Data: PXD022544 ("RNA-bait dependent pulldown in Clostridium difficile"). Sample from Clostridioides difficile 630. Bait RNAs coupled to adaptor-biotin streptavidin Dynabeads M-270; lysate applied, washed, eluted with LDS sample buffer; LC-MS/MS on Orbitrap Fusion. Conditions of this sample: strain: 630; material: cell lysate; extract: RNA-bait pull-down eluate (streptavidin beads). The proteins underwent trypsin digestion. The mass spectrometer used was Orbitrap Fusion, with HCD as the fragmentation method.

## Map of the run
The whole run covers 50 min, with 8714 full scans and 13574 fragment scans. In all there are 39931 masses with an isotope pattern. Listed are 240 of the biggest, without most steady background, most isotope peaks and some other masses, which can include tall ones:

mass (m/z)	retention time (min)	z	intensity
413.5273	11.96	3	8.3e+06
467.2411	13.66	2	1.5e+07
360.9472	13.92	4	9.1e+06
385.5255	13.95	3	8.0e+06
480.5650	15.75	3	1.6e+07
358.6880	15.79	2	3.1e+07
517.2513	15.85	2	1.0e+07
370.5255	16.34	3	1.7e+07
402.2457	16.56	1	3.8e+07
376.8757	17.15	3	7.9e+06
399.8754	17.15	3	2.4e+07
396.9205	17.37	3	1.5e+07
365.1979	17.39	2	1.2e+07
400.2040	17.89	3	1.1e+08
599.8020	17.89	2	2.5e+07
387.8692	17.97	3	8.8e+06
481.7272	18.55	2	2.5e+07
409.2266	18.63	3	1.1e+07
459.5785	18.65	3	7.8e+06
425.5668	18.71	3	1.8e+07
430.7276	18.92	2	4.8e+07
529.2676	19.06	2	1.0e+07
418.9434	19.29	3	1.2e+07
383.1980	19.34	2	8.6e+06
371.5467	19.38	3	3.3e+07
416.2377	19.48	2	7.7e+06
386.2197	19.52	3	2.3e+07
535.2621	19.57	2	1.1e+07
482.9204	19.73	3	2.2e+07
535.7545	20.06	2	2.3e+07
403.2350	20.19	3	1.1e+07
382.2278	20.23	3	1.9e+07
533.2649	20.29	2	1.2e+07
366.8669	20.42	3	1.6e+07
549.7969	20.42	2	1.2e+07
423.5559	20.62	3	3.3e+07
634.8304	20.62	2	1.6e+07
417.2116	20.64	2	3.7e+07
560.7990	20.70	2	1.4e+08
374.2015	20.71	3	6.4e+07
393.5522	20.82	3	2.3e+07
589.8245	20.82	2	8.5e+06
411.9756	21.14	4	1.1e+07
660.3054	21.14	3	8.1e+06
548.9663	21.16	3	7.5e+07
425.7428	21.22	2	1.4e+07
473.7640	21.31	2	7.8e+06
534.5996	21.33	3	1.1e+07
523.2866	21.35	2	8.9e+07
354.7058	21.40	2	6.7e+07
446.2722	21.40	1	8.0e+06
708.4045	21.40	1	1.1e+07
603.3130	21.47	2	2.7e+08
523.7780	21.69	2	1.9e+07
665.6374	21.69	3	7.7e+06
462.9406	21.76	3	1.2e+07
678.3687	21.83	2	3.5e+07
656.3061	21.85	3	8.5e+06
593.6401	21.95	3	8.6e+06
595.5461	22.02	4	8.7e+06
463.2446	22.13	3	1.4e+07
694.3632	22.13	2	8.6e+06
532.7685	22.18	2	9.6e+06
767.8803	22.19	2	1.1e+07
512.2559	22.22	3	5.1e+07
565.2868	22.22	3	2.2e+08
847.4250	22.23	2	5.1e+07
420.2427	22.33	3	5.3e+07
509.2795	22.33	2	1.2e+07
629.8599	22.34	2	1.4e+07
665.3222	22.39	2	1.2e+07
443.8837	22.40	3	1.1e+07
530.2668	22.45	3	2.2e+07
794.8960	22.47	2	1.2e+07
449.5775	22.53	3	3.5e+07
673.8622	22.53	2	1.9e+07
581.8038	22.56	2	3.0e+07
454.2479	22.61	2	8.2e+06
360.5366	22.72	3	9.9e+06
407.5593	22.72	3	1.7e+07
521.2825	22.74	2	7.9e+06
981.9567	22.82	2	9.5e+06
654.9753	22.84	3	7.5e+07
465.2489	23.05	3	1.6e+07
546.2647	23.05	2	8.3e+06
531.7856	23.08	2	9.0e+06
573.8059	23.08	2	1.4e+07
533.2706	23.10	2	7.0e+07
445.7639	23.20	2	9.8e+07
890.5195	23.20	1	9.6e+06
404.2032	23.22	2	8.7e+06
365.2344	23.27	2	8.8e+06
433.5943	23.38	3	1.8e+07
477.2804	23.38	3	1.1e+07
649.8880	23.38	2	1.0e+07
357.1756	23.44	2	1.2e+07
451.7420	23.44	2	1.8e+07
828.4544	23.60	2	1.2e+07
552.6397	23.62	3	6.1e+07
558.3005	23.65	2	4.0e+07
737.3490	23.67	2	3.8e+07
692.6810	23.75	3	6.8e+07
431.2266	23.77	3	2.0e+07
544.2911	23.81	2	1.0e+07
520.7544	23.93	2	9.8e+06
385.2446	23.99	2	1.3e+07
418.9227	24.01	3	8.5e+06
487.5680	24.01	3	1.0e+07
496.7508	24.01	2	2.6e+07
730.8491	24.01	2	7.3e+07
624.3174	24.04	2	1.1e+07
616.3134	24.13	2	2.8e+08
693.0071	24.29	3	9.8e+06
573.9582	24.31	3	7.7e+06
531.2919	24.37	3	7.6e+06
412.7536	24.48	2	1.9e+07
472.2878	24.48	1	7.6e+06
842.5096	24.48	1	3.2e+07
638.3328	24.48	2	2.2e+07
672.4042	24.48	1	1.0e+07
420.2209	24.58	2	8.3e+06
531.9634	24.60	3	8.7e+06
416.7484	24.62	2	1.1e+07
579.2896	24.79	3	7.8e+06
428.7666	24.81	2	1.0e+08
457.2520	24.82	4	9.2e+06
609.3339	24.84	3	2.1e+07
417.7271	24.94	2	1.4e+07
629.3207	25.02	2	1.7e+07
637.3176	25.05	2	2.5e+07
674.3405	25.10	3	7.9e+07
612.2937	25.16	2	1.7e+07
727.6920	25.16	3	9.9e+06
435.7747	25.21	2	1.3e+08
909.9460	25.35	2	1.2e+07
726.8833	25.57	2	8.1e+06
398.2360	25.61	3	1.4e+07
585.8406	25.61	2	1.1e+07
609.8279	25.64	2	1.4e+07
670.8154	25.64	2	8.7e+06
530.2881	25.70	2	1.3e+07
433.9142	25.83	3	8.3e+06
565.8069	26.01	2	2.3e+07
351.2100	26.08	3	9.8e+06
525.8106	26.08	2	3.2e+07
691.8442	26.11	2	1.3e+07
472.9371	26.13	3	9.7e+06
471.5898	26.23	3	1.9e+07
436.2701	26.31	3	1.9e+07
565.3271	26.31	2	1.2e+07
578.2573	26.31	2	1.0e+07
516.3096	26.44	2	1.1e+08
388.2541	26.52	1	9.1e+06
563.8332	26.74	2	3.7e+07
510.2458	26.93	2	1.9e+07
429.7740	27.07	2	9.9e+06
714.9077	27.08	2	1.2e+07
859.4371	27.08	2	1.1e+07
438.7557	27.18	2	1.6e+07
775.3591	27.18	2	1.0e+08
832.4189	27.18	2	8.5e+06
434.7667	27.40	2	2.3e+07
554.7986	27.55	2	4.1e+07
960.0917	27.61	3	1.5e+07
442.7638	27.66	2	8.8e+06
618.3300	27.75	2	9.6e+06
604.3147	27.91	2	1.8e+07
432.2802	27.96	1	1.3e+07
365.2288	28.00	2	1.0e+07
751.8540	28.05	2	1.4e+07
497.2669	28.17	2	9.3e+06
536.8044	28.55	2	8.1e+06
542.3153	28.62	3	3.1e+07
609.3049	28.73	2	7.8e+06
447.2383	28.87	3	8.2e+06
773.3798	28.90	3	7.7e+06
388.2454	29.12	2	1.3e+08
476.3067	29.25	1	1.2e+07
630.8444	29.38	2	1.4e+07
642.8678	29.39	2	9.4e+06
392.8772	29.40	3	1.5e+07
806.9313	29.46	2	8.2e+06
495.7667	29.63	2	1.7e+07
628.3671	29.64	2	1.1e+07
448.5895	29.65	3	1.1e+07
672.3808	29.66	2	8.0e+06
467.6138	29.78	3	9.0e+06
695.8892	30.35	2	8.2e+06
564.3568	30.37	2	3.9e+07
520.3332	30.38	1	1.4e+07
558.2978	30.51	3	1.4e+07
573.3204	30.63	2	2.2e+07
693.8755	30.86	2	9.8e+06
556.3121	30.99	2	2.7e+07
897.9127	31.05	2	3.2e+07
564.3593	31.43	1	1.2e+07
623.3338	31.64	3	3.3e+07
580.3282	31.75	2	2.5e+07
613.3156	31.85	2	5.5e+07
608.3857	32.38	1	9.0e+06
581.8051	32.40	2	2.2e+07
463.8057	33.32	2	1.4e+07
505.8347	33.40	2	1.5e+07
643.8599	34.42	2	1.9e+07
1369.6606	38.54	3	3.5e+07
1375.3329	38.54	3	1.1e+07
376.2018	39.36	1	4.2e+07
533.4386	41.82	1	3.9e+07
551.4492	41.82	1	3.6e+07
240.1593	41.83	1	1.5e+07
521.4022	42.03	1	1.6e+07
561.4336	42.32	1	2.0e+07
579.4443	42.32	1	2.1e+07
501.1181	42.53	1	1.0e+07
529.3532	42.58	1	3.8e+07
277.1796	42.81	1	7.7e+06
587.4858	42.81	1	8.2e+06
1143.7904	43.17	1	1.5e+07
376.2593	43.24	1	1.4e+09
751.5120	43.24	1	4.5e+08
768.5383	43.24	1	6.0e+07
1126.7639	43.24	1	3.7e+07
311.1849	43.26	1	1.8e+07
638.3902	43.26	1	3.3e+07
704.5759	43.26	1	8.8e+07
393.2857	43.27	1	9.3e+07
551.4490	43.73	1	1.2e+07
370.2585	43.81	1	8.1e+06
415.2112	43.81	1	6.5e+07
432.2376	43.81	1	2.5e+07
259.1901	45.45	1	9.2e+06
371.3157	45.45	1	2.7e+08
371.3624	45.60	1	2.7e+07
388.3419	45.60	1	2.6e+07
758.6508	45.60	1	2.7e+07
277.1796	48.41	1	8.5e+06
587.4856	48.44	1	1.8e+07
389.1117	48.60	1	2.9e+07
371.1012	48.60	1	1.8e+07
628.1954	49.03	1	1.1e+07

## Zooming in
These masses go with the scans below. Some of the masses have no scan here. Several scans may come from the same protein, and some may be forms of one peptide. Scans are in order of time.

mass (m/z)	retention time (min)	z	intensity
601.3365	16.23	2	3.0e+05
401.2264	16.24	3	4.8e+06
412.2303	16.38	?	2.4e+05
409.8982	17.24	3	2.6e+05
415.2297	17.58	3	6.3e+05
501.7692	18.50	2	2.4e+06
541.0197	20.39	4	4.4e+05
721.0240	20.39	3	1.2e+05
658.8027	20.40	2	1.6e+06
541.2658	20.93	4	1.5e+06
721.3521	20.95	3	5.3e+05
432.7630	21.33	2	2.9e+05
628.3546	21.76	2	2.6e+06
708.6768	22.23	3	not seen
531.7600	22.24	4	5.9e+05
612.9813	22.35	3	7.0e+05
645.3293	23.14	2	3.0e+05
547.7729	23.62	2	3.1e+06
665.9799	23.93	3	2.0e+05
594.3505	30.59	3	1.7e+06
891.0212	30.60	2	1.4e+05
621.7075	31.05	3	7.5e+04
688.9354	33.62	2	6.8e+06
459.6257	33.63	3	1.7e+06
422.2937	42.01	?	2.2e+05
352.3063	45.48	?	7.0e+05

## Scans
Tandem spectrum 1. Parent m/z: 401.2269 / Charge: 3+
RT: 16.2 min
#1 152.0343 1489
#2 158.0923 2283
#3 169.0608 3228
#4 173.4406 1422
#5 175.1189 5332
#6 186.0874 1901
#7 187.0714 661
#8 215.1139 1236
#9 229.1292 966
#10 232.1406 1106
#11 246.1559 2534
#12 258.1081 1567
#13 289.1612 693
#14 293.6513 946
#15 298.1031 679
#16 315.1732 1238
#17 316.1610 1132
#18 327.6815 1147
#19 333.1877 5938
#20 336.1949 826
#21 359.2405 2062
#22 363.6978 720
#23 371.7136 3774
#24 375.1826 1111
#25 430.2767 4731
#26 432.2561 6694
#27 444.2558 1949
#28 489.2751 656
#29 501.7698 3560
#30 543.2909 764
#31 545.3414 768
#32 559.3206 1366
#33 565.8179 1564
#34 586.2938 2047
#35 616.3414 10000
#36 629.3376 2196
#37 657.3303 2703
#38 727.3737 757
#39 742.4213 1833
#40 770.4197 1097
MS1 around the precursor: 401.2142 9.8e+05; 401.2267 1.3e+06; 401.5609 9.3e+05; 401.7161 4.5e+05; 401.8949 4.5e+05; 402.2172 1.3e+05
Potential peptides:
1. AKDRDAIVTGR (prob. 99%)
Interpreted peaks:
  432.2561 y4
  333.1877 y3
  175.1189 y1
  501.7698 y9++
  657.3303 b6
  158.0923 y1-NH3
  629.3376 a6
  586.2938 b5
  444.2558 y8++
  742.4213 a7
  565.8179 y10++
  215.1139 y2-NH3
  316.1610 y3-NH3
  232.1406 y2
  770.4197 b7
  293.6513 b5++
  545.3414 y5
  187.0714 DA internal

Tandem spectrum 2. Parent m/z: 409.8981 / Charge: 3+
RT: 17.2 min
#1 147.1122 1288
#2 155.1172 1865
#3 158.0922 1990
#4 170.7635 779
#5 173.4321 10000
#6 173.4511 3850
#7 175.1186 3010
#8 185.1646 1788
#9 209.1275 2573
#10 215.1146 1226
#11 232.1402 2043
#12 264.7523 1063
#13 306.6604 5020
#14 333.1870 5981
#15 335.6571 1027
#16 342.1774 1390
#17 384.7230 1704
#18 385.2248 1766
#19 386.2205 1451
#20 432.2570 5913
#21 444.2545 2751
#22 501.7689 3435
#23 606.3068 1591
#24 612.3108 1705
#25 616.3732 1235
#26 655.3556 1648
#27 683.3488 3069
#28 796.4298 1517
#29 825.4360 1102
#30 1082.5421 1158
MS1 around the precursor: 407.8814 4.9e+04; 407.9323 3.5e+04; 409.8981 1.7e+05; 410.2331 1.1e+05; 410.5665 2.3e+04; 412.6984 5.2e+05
Against scan 1, this peptide measures about 26.01 Da heavier. The peaks in common include scan 1's y1, y2, y3, y4, y8++ and y9++. Moved by the same mass, divided by the ion's charge: that scan's b5 to 612.3108, b5++ to 306.6604, b6 to 683.3488, b7 to 796.4298.
Potential peptides:
1. [+26.0157]-AKDRDAIVTGR (prob. 90%)
Interpreted peaks:
  333.1870 y3
  432.2570 y4
  306.6604 b5++
  501.7689 y9++
  683.3488 b6
  175.1186 y1
  444.2545 y8++
  209.1275 b2-NH3
  232.1402 y2
  158.0922 y1-NH3
  612.3108 b5
  655.3556 a6
  796.4298 b7
  342.1774 b6++
  616.3732 y6
  215.1146 y2-NH3

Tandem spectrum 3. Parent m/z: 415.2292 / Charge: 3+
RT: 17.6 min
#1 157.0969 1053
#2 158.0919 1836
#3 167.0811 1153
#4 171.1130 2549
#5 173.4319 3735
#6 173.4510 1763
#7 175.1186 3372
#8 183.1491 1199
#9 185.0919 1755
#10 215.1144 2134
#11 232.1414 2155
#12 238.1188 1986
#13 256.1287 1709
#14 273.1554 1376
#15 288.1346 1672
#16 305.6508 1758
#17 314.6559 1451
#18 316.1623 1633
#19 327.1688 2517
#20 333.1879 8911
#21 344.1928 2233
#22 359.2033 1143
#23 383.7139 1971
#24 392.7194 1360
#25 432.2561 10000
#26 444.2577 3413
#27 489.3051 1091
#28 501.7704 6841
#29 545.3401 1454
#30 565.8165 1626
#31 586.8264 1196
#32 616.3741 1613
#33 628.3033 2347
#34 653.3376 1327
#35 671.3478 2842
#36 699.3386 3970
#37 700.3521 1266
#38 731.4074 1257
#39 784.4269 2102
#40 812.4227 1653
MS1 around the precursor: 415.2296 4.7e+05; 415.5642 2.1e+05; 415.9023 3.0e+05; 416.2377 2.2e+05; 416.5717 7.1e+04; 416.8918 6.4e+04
Relative to scan 1, the neutral mass is about 42.01 Da heavier. Recurring here: scan 1's y1, y2, y3, y4, y5, y8++, y9++ and y10++. Shifted by that mass, divided by the ion's charge: scan 1's b5 to 628.3033, b5++ to 314.6559, b6 to 699.3386, b7 to 812.4227.
Potential peptides:
1. [+42.0106]-AKDRDAIVTGR (prob. 85%)
2. other (prob. 15%)
Interpreted peaks:
  432.2561 y4
  333.1879 y3
  501.7704 y9++
  699.3386 b6
  444.2577 y8++
  175.1186 y1
  671.3478 a6
  628.3033 b5
  232.1414 y2
  215.1144 y2-NH3
  784.4269 a7
  158.0919 y1-NH3
  305.6508 b5-H2O++
  812.4227 b7
  316.1623 y3-NH3
  565.8165 y10++
  616.3741 y6
  545.3401 y5
  314.6559 b5++
  731.4074 y7

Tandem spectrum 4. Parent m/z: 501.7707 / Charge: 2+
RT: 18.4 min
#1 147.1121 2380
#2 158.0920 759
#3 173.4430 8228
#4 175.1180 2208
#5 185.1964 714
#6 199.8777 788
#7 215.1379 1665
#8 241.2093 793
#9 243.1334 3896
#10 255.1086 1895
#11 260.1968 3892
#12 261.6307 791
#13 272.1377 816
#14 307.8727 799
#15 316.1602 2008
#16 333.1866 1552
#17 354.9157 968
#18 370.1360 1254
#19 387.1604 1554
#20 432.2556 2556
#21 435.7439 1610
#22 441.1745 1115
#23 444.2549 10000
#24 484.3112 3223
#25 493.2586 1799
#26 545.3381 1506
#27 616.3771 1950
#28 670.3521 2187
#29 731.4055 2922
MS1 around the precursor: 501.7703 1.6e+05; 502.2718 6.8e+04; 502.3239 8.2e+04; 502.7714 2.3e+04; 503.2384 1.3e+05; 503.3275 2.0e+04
Compared with scan 1, this peptide measures about 199.13 Da lighter. Recurring here: scan 1's y1, y3, y4, y5 and y8++. Moved by the same mass: scan 1's b5 to 387.1604 (b3 here).
Potential peptides:
1. DRDAIVTGR (prob. 99%)
Interpreted peaks:
  444.2549 y8++
  731.4055 y7
  432.2556 y4
  175.1180 y1
  670.3521 b6
  316.1602 y3-NH3
  616.3771 y6
  255.1086 b2-NH3
  493.2586 prec-NH3++
  435.7439 y8-NH3++
  387.1604 b3
  333.1866 y3
  545.3381 y5
  370.1360 b3-NH3
  441.1745 b4-NH3
  272.1377 b2
  158.0920 y1-NH3

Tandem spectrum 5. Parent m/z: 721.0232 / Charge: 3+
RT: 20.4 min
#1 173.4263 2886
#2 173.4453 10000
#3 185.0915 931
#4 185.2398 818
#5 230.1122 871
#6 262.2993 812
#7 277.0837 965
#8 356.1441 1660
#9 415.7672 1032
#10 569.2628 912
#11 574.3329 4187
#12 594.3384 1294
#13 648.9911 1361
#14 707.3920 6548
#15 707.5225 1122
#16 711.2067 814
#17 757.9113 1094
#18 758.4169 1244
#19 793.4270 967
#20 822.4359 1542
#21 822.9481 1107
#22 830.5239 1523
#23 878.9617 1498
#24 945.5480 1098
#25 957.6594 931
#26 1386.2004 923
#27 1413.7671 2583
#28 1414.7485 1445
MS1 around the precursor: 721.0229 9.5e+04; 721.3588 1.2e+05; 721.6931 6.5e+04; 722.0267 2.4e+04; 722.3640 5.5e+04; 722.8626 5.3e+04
Potential peptides:
1. M[+15.9949]EQNGATPEELDKKGTGALR (prob. 90%)
Interpreted peaks:
  707.3920 y13++
  574.3329 y6
  1413.7671 y13
  356.1441 PEE internal
  830.5239 y8
  878.9617 y17++
  594.3384 y11++
  758.4169 y14++ isotope
  945.5480 y9
  757.9113 y14++
  415.7672 y8++
  793.4270 y15++
  277.0837 b2
  230.1122 GAT internal

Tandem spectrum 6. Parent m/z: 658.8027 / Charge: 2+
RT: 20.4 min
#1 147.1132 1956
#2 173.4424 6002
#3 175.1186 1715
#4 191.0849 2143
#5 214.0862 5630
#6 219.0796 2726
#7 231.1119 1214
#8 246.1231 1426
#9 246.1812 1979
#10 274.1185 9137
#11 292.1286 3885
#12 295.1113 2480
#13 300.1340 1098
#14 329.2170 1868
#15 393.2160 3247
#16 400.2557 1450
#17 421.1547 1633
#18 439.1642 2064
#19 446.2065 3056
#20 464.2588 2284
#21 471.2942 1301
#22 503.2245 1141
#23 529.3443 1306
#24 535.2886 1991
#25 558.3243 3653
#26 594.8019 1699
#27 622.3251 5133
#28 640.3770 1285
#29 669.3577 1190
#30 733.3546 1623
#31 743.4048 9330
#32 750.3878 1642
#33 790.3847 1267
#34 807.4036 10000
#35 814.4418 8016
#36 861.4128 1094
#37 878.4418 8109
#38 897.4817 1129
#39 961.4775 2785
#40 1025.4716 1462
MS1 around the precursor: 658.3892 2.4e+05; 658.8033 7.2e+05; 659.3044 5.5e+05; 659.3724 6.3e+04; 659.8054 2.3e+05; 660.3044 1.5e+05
Potential peptides:
1. GSFM[+15.9949]AGQSAAM[+15.9949]VK (prob. 99%)
Interpreted peaks:
  807.4036 y8
  743.4048 y8-CH4SO
  274.1185 b3-H2O
  878.4418 y9
  814.4418 y9-CH4SO
  622.3251 y6
  292.1286 b3
  558.3243 y6-CH4SO
  393.2160 y3
  446.2065 b5-CH4SO
  961.4775 y10-CH4SO
  219.0796 M[+15.9949]A internal
  295.1113 FM[+15.9949] internal
  464.2588 y4
  191.0849 M[+15.9949]A-CO internal
  439.1642 b4
  535.2886 y5
  246.1812 y2
  147.1132 y1
  329.2170 y3-CH4SO
  750.3878 y7
  421.1547 b4-H2O
  733.3546 y7-NH3
  1025.4716 y10
  400.2557 y4-CH4SO
  471.2942 y5-CH4SO
  790.3847 y8-NH3
  503.2245 b6-CH4SO
  861.4128 y9-NH3

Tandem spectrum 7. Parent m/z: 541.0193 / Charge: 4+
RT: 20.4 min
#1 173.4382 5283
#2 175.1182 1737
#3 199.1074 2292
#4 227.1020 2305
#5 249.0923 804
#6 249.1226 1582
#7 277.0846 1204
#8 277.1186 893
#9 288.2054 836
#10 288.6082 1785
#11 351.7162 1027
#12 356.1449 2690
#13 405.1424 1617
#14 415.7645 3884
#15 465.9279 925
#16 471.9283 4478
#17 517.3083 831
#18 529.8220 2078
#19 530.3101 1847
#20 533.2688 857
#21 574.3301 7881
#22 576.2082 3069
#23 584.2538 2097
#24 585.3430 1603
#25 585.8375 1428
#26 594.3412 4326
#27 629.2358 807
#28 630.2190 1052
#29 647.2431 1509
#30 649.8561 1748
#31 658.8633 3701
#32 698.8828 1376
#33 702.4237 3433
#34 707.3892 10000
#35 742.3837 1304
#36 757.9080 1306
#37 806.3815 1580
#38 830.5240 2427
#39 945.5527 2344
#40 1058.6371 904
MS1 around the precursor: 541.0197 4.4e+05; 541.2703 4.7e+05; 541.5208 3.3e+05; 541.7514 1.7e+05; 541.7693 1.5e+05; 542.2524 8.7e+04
Same neutral mass as scan 5, in a different charge state and at about the same time. The peaks in common include that scan's b2, y6, y8, y8++, y9, y11++, y13++ and y14++.
Potential peptides:
1. M[+15.9949]EQNGATPEELDKKGTGALR (prob. 99%)
Interpreted peaks:
  707.3892 y13++
  574.3301 y6
  471.9283 y13+++
  594.3412 y11++
  415.7645 y8++
  658.8633 y12++
  702.4237 y7
  576.2082 b5
  356.1449 PEE internal
  830.5240 y8
  945.5527 y9
  227.1020 PE internal
  199.1074 TP internal
  584.2538 PEELD internal
  529.8220 y10++
  649.8561 y12-H2O++
  175.1182 y1
  405.1424 b3
  585.3430 y11-H2O++
  647.2431 b6
  585.8375 y11-NH3++
  698.8828 y13-NH3++
  757.9080 y14++
  277.0846 b2
  630.2190 b6-NH3
  351.7162 y7++
  1058.6371 y10
  288.2054 y2
  517.3083 y5
  629.2358 b6-H2O
  249.0923 a2

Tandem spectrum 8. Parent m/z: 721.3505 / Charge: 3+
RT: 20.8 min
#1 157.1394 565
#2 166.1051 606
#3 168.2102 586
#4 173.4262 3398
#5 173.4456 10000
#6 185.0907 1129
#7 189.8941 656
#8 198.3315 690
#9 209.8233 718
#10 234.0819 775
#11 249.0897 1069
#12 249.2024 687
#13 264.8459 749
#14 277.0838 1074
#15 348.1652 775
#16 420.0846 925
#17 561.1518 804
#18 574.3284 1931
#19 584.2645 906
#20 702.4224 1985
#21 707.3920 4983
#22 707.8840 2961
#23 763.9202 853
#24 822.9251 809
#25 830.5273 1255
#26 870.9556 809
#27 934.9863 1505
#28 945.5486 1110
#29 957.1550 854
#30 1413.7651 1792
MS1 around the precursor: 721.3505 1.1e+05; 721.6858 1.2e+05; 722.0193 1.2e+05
Compared with scan 7, this peptide measures about 0.98 Da heavier. The peaks in common include scan 7's b2, y6, y7, y8, y9 and y13++.
Potential peptides:
1. M[+15.9949]EQN[+0.9840]GATPEELDKKGTGALR (prob. 85%)
2. M[+15.9949]EQ[+0.9840]NGATPEELDKKGTGALR (prob. 5%)
Interpreted peaks for the first candidate:
  707.3920 y13++
  702.4224 y7
  574.3284 y6
  1413.7651 y13
  830.5273 y8
  945.5486 y9
  277.0838 b2
  249.0897 a2

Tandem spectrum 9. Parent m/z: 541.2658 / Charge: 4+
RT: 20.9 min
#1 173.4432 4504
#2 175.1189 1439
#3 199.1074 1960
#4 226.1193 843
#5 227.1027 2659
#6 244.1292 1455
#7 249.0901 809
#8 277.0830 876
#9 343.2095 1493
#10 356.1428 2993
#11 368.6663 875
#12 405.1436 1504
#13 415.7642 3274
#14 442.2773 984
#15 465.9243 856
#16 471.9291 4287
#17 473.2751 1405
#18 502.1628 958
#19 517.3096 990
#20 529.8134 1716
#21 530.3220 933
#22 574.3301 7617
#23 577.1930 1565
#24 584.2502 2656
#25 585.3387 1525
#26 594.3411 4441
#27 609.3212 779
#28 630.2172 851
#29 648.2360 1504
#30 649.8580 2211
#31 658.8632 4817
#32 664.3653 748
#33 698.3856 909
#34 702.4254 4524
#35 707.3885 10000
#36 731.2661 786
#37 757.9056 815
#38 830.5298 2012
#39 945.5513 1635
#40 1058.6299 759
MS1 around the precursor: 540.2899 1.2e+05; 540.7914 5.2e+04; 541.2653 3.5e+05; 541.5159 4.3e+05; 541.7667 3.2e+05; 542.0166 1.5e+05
The same neutral mass as scan 8, at another charge and at about the same time. Recurring here: that scan's b2, y6, y7, y8, y9 and y13++.
Potential peptides:
1. M[+15.9949]EQN[+0.9840]GATPEELDKKGTGALR (prob. 95%)
Interpreted peaks:
  707.3885 y13++
  574.3301 y6
  658.8632 y12++
  702.4254 y7
  594.3411 y11++
  471.9291 y13+++
  415.7642 y8++
  356.1428 PEE internal
  227.1027 PE internal
  649.8580 y12-H2O++
  830.5298 y8
  199.1074 TP internal
  529.8134 y10++
  945.5513 y9
  577.1930 b5
  585.3387 y11-H2O++
  405.1436 b3
  648.2360 b6
  244.1292 DK internal
  175.1189 y1
  473.2751 y9++
  517.3096 y5
  502.1628 b4-H2O
  698.3856 y13-H2O++
  277.0830 b2
  630.2172 b6-H2O
  757.9056 y14++
  249.0901 a2
  731.2661 b7-H2O
  1058.6299 y10

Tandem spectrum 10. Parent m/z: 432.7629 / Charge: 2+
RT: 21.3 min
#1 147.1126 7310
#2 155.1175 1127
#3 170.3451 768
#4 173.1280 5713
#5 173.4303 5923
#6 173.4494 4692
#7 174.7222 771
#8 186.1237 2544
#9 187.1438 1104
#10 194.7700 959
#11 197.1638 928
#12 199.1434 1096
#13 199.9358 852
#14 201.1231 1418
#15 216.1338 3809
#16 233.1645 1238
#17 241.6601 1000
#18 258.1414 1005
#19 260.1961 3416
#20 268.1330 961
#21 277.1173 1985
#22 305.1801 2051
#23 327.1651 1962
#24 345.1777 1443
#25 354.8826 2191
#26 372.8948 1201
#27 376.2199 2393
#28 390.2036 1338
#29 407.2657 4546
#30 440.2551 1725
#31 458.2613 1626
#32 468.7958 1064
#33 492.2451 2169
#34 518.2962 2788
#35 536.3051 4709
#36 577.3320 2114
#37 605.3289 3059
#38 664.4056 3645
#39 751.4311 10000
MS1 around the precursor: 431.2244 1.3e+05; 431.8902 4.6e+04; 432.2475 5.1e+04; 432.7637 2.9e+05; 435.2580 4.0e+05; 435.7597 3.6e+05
Potential peptides:
1. LSKEFLK (prob. 99%)
Interpreted peaks:
  751.4311 y6
  147.1126 y1
  173.1280 a2
  536.3051 y4
  407.2657 y3
  216.1338 SK internal
  664.4056 y5
  260.1961 y2
  605.3289 b5
  518.2962 y4-H2O
  376.2199 y6++
  492.2451 SKEF internal
  577.3320 a5
  277.1173 EF internal
  327.1651 SKE-H2O internal
  440.2551 b4-H2O
  458.2613 b4
  345.1777 SKE internal
  201.1231 b2
  390.2036 EFL internal

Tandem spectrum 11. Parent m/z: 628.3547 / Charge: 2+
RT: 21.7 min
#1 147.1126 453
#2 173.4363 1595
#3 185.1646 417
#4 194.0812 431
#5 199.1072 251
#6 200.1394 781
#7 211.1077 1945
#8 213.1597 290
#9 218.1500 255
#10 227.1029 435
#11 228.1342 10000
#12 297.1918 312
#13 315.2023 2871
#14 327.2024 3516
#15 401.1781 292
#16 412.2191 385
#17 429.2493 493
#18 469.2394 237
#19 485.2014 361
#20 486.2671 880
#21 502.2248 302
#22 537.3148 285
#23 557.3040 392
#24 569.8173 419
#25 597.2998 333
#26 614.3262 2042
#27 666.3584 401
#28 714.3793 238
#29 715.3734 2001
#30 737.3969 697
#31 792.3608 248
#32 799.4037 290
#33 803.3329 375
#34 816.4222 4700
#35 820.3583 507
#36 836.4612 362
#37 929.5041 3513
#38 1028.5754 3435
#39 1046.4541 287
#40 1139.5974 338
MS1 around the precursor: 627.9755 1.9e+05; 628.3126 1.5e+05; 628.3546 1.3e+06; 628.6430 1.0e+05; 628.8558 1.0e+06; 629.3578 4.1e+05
Potential peptides:
1. VQVITTGAGNPAK (prob. 99%)
Interpreted peaks:
  228.1342 b2
  816.4222 y9
  327.2024 b3
  929.5041 y10
  1028.5754 y11
  315.2023 y3
  614.3262 y7
  715.3734 y8
  211.1077 b2-NH3
  486.2671 y5
  200.1394 a2
  429.2493 y4
  147.1126 y1
  569.8173 y12-H2O++
  185.1646 VI-CO internal
  557.3040 y6
  412.2191 y4-NH3
  1139.5974 y12-NH3
  597.2998 y7-NH3
  297.1918 y3-H2O
  213.1597 VI internal
  218.1500 y2
  469.2394 y5-NH3
Probably mixed in: QADREGYPEVAEAYKR, charge 3, m/z 627.98; its peaks: y4 537.3148, y5 666.3584, y6 737.3969, b7 820.3583, y7 836.4612, b9 1046.4541

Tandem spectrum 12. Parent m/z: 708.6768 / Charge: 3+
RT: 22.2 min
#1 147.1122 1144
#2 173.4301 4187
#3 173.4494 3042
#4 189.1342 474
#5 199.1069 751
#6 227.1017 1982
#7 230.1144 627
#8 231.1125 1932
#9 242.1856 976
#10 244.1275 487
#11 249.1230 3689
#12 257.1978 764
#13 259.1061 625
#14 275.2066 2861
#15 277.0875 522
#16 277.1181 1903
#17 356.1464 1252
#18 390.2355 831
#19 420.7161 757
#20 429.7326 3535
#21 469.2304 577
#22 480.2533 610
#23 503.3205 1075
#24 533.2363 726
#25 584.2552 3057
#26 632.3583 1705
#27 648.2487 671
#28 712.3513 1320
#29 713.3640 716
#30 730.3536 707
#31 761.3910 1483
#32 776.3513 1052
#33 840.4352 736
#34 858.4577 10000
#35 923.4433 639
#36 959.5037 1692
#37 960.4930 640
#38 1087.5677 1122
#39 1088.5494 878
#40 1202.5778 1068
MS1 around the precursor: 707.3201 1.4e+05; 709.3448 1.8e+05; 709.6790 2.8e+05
Potential peptides:
1. EFLKM[+15.9949]EQN[+0.9840]GATPEELDKK (prob. 90%)
Interpreted peaks:
  858.4577 y7
  249.1230 a2
  429.7326 y7++
  584.2552 PEELD internal
  275.2066 y2
  227.1017 PE internal
  277.1181 b2
  632.3583 y5
  959.5037 y8
  761.3910 y6
  712.3513 PEELDK internal
  356.1464 PEE internal
  147.1122 y1
  1087.5677 y10
  503.3205 y4
  1202.5778 y11
  776.3513 b6-H2O
  242.1856 LK internal
  390.2355 y3
  257.1978 y2-H2O
  199.1069 TP internal
  840.4352 y7-H2O
  533.2363 KM[+15.9949]EQ internal
  730.3536 y13++
  230.1144 GAT internal
  259.1061 b2-H2O
  480.2533 y8++
  469.2304 PEEL internal
  277.0875 M[+15.9949]E internal
  244.1275 DK internal

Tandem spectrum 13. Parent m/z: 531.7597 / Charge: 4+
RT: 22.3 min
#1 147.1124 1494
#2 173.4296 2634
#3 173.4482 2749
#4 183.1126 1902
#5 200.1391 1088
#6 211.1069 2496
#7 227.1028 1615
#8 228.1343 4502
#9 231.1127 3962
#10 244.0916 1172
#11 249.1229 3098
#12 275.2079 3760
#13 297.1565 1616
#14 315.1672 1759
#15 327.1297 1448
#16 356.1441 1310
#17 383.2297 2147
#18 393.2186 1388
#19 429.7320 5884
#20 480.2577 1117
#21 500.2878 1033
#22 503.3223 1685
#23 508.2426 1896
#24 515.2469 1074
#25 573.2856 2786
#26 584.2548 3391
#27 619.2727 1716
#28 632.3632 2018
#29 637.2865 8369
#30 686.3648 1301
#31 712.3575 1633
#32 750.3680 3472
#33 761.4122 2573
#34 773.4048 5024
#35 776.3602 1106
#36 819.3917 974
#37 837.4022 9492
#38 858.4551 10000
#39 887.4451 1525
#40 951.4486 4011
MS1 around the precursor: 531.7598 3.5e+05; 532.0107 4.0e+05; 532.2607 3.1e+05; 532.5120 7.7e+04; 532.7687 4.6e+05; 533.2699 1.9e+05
The same neutral mass as scan 12, at another charge and at about the same time. The peaks in common include that scan's y1, y2, y4, y5, y7, y7++ and y8++.
Potential peptides:
1. EFLKM[+15.9949]EQN[+0.9840]GATPEELDKK (prob. 85%)
2. EFLKM[+15.9949]EQ[+0.9840]NGATPEELDKK (prob. 5%)
Interpreted peaks for the first candidate:
  858.4551 y7
  429.7320 y7++
  275.2079 y2
  584.2548 PEELD internal
  249.1229 a2
  761.4122 y6
  632.3632 y5
  503.3223 y4
  712.3575 PEELDK internal
  147.1124 y1
  356.1441 PEE internal
  244.0916 N[+0.9840]GA internal
  480.2577 y8++
  776.3602 b6-H2O
  500.2878 b4-H2O

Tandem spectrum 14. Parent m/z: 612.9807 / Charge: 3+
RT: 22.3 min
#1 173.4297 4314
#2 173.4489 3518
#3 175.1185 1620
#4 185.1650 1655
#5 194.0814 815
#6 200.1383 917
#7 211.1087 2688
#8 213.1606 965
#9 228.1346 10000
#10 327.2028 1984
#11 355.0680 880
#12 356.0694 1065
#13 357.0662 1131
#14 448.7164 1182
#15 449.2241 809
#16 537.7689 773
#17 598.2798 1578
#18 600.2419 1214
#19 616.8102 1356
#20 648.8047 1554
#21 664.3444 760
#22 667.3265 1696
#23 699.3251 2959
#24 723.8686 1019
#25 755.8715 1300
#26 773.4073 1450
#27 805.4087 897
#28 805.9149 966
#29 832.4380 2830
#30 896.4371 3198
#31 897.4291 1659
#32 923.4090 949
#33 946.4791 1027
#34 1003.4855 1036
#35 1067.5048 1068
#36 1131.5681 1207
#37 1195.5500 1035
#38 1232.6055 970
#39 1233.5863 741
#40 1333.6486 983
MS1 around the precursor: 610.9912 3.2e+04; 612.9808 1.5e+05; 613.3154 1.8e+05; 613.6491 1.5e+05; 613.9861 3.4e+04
Compared with scan 11, the neutral mass is about 581.23 Da heavier. The peaks in common include scan 11's b2 and b3. Shifted by that mass: scan 11's y3 to 896.4371 (y7 here), y5 to 1067.5048 (y9 here), y7 to 1195.5500 (y11 here).
Potential peptides:
1. VQVITTGAGNPAKYM[+15.9949]DR (prob. 99%)
Interpreted peaks:
  228.1346 b2
  896.4371 y7
  699.3251 y13++
  211.1087 b2-NH3
  327.2028 b3
  667.3265 y13-CH4SO++
  185.1650 VI-CO internal
  175.1185 y1
  598.2798 y11++
  648.8047 y12++
  773.4073 y15-CH4SO++
  755.8715 y14++
  600.2419 y4
  448.7164 y7++
  1067.5048 y9
  1195.5500 y11
  946.4791 y8-CH4SO
  723.8686 y14-CH4SO++
  1333.6486 y13-CH4SO
  1232.6055 y12-CH4SO
  805.9149 y15++ isotope
  213.1606 VI internal
  200.1383 a2
  805.4087 y15++
  664.3444 y5-CH4SO

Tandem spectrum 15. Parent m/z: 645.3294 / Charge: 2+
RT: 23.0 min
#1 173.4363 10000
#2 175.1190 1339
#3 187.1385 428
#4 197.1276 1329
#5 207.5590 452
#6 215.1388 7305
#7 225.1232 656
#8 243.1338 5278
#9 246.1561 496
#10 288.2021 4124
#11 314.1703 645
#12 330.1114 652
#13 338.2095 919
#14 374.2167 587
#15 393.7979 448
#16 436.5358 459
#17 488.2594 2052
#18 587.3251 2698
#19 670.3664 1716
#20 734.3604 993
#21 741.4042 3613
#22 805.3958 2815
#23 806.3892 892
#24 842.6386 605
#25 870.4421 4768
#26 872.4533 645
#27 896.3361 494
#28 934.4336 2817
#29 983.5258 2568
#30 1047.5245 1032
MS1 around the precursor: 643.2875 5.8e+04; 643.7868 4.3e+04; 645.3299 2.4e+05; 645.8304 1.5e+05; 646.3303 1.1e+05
Potential peptides:
1. EIIEAM[+15.9949]VNQAR (prob. 99%)
Interpreted peaks:
  215.1388 a2
  243.1338 b2
  870.4421 y8-CH4SO
  741.4042 y7-CH4SO
  934.4336 y8
  805.3958 y7
  587.3251 y5
  983.5258 y9-CH4SO
  488.2594 y4
  670.3664 y6-CH4SO
  175.1190 y1
  1047.5245 y9
  734.3604 y6
  338.2095 b3-H2O
  225.1232 b2-H2O
  314.1703 IEA internal
  374.2167 y3
  246.1561 y2

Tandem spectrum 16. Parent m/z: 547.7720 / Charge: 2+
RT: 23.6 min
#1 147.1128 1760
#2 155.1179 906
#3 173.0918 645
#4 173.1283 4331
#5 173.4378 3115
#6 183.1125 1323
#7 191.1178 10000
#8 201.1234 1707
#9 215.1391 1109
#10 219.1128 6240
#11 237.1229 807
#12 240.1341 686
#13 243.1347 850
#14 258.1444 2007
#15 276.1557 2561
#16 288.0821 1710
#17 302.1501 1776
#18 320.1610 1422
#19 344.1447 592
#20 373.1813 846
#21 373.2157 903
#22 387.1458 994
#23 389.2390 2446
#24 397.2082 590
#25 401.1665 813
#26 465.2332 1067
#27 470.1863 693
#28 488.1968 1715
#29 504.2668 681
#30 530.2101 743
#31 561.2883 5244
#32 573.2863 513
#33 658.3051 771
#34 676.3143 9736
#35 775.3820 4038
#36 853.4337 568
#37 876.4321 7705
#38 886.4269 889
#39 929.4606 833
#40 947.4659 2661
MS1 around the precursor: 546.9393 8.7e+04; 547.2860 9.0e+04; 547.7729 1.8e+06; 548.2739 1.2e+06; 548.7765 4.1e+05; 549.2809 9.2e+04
Potential peptides:
1. FATVDGDIEK (prob. 99%)
Interpreted peaks:
  191.1178 a2
  676.3143 y6
  876.4321 y8
  219.1128 b2
  561.2883 y5
  173.1283 TV-CO internal
  775.3820 y7
  947.4659 y9
  276.1557 y2
  389.2390 y3
  258.1444 y2-H2O
  302.1501 b3-H2O
  147.1128 y1
  288.0821 DGD internal
  201.1234 TV internal
  320.1610 b3
  183.1125 TV-H2O internal
  215.1391 IE-CO internal
  465.2332 y9-H2O++
  243.1347 IE internal
  929.4606 y9-H2O
  401.1665 DGDI internal
  658.3051 y6-H2O
  504.2668 y4
  173.0918 AT internal

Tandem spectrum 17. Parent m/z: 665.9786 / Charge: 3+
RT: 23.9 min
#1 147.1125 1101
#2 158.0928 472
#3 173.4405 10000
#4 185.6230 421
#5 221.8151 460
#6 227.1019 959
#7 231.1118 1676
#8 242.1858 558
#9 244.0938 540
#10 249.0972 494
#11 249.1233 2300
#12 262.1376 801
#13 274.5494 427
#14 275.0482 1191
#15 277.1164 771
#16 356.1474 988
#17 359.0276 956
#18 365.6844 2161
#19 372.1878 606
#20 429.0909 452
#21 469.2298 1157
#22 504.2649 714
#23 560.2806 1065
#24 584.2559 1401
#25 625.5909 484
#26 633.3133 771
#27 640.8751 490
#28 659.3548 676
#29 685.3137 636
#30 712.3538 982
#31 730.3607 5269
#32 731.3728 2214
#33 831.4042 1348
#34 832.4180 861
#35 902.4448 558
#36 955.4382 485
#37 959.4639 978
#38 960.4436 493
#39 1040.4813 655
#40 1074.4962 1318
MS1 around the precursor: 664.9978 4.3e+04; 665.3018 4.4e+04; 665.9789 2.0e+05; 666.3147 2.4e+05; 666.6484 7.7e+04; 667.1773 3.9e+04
Relative to scan 12, this peptide measures about 128.09 Da lighter. The peaks in common include that scan's b2 and y1. Moved by the same mass, divided by the ion's charge: that scan's y3 to 262.1376 (y2 here), y5 to 504.2649 (y4 here), y7 to 730.3607 (y6 here), y7++ to 365.6844 (y6++ here), y8 to 831.4042 (y7 here).
Potential peptides:
1. EFLKM[+15.9949]EQN[+0.9840]GATPEELDK (prob. 90%)
Interpreted peaks:
  730.3607 y6
  249.1233 a2
  365.6844 y6++
  584.2559 PEELD internal
  831.4042 y7
  1074.4962 y10
  469.2298 PEEL internal
  147.1125 y1
  356.1474 PEE internal
  712.3538 y6-H2O
  959.4639 y9
  262.1376 y2
  633.3133 y5
  277.1164 b2
  504.2649 y4
  372.1878 b3-H2O
  902.4448 y8
  244.0938 N[+0.9840]GA internal

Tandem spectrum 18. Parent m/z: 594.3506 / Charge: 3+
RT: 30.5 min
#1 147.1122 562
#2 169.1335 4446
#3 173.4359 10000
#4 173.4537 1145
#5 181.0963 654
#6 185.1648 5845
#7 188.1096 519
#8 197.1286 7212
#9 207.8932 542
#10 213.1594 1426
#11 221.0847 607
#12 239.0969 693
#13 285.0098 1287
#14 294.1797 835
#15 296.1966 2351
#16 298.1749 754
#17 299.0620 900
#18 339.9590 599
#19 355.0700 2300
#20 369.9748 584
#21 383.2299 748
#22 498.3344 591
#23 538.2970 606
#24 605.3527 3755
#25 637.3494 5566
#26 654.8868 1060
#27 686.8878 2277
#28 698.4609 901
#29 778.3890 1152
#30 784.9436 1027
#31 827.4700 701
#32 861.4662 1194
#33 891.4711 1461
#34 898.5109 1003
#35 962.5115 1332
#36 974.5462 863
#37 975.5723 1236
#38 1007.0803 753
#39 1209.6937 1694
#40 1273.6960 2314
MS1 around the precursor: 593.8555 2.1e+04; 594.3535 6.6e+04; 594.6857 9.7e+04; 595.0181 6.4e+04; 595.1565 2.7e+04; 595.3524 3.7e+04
Potential peptides:
1. VIPVVPTIALAQRM[+15.9949]EK (prob. 99%)
Interpreted peaks:
  185.1648 a2
  637.3494 y11++
  605.3527 y11-CH4SO++
  296.1966 PVV internal
  1273.6960 y11
  686.8878 y12++
  1209.6937 y11-CH4SO
  891.4711 y7
  213.1594 b2
  962.5115 y8
  778.3890 y6
  654.8868 y12-CH4SO++
  784.9436 y14++
  898.5109 y8-CH4SO
  298.1749 VPT internal
  383.2299 PTIA internal
  827.4700 y7-CH4SO
  538.2970 y9++
  147.1122 y1

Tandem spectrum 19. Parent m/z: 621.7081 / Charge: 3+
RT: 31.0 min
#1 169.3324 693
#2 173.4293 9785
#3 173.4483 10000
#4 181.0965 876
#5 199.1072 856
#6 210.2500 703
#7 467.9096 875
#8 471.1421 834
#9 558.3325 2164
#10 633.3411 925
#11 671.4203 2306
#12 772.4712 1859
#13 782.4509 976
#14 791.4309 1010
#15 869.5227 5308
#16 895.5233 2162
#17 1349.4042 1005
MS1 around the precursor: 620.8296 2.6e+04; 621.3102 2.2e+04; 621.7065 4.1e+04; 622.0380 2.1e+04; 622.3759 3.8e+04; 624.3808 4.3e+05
Potential peptides:
1. EAGTKVIPVVPTIALAQR (prob. 90%)
Interpreted peaks:
  869.5227 y8
  671.4203 y6
  558.3325 y5
  895.5233 b9
  772.4712 y7

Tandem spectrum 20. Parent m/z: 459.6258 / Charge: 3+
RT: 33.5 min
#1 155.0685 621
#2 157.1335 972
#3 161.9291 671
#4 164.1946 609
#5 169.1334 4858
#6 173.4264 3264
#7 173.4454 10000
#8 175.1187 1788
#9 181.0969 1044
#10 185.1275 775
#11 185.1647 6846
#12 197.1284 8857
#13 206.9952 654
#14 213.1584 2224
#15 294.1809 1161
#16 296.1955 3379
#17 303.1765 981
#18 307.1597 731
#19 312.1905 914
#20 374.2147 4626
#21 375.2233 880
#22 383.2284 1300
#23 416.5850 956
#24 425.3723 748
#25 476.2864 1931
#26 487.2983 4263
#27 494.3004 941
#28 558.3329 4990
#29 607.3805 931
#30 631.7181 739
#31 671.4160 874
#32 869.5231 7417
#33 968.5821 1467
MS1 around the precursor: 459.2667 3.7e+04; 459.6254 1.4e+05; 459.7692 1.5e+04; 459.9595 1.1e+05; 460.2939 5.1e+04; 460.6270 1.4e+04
Relative to scan 19, the neutral mass is about 486.25 Da lighter. The peaks in common include that scan's y5, y6 and y8.
Potential peptides:
1. VIPVVPTIALAQR (prob. 99%)
Interpreted peaks:
  197.1284 PV internal
  869.5231 y8
  185.1647 a2
  558.3329 y5
  169.1334 PV-CO internal
  374.2147 y3
  487.2983 y4
  296.1955 PVV internal
  213.1584 b2
  476.2864 y9-NH3++
  175.1187 y1
  968.5821 y9
  383.2284 PTIA internal
  294.1809 PTI-H2O internal
  303.1765 y2
  157.1335 IA-CO internal
  607.3805 PVVPTI internal
  312.1905 PTI internal
  671.4160 y6
  185.1275 IA internal

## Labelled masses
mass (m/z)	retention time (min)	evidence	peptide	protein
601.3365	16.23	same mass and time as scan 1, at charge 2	AKDRDAIVTGR	fabK
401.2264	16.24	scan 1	AKDRDAIVTGR	fabK
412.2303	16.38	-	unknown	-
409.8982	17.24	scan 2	[+26.0157]-AKDRDAIVTGR	fabK
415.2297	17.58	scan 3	[+42.0106]-AKDRDAIVTGR	fabK
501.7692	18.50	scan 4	DRDAIVTGR	fabK
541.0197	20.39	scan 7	M[+15.9949]EQNGATPEELDKKGTGALR	fabK
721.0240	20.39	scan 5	M[+15.9949]EQNGATPEELDKKGTGALR	fabK
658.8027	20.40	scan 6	GSFM[+15.9949]AGQSAAM[+15.9949]VK	fabK
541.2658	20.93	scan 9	M[+15.9949]EQN[+0.9840]GATPEELDKKGTGALR	fabK
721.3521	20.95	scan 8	M[+15.9949]EQN[+0.9840]GATPEELDKKGTGALR	fabK
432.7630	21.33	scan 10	LSKEFLK	fabK
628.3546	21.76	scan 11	VQVITTGAGNPAK	fabK
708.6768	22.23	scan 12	EFLKM[+15.9949]EQN[+0.9840]GATPEELDKK	fabK
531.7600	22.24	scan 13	EFLKM[+15.9949]EQN[+0.9840]GATPEELDKK	fabK
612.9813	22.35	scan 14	VQVITTGAGNPAKYM[+15.9949]DR	fabK
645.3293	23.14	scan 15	EIIEAM[+15.9949]VNQAR	fabK
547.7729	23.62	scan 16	FATVDGDIEK	fabK
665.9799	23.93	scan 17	EFLKM[+15.9949]EQN[+0.9840]GATPEELDK	fabK
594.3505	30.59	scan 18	VIPVVPTIALAQRM[+15.9949]EK	fabK
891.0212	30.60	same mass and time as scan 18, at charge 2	VIPVVPTIALAQRM[+15.9949]EK	fabK
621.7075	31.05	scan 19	EAGTKVIPVVPTIALAQR	fabK
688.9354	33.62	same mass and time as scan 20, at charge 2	VIPVVPTIALAQR	fabK
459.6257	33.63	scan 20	VIPVVPTIALAQR	fabK
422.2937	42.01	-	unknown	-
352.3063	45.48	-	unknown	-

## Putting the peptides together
- Scans 1, 2, 3, 4, 5, 6, 7, 8, 9, 10, 11, 12, 13, 14, 15, 16, 17, 18, 19 and 20: 14 peptides of Probable nitronate monooxygenase (fabK, Q18B39). These scans cover residues 88-104, 107-127, 212-222, 235-284 and 291-301 of its 309 residues.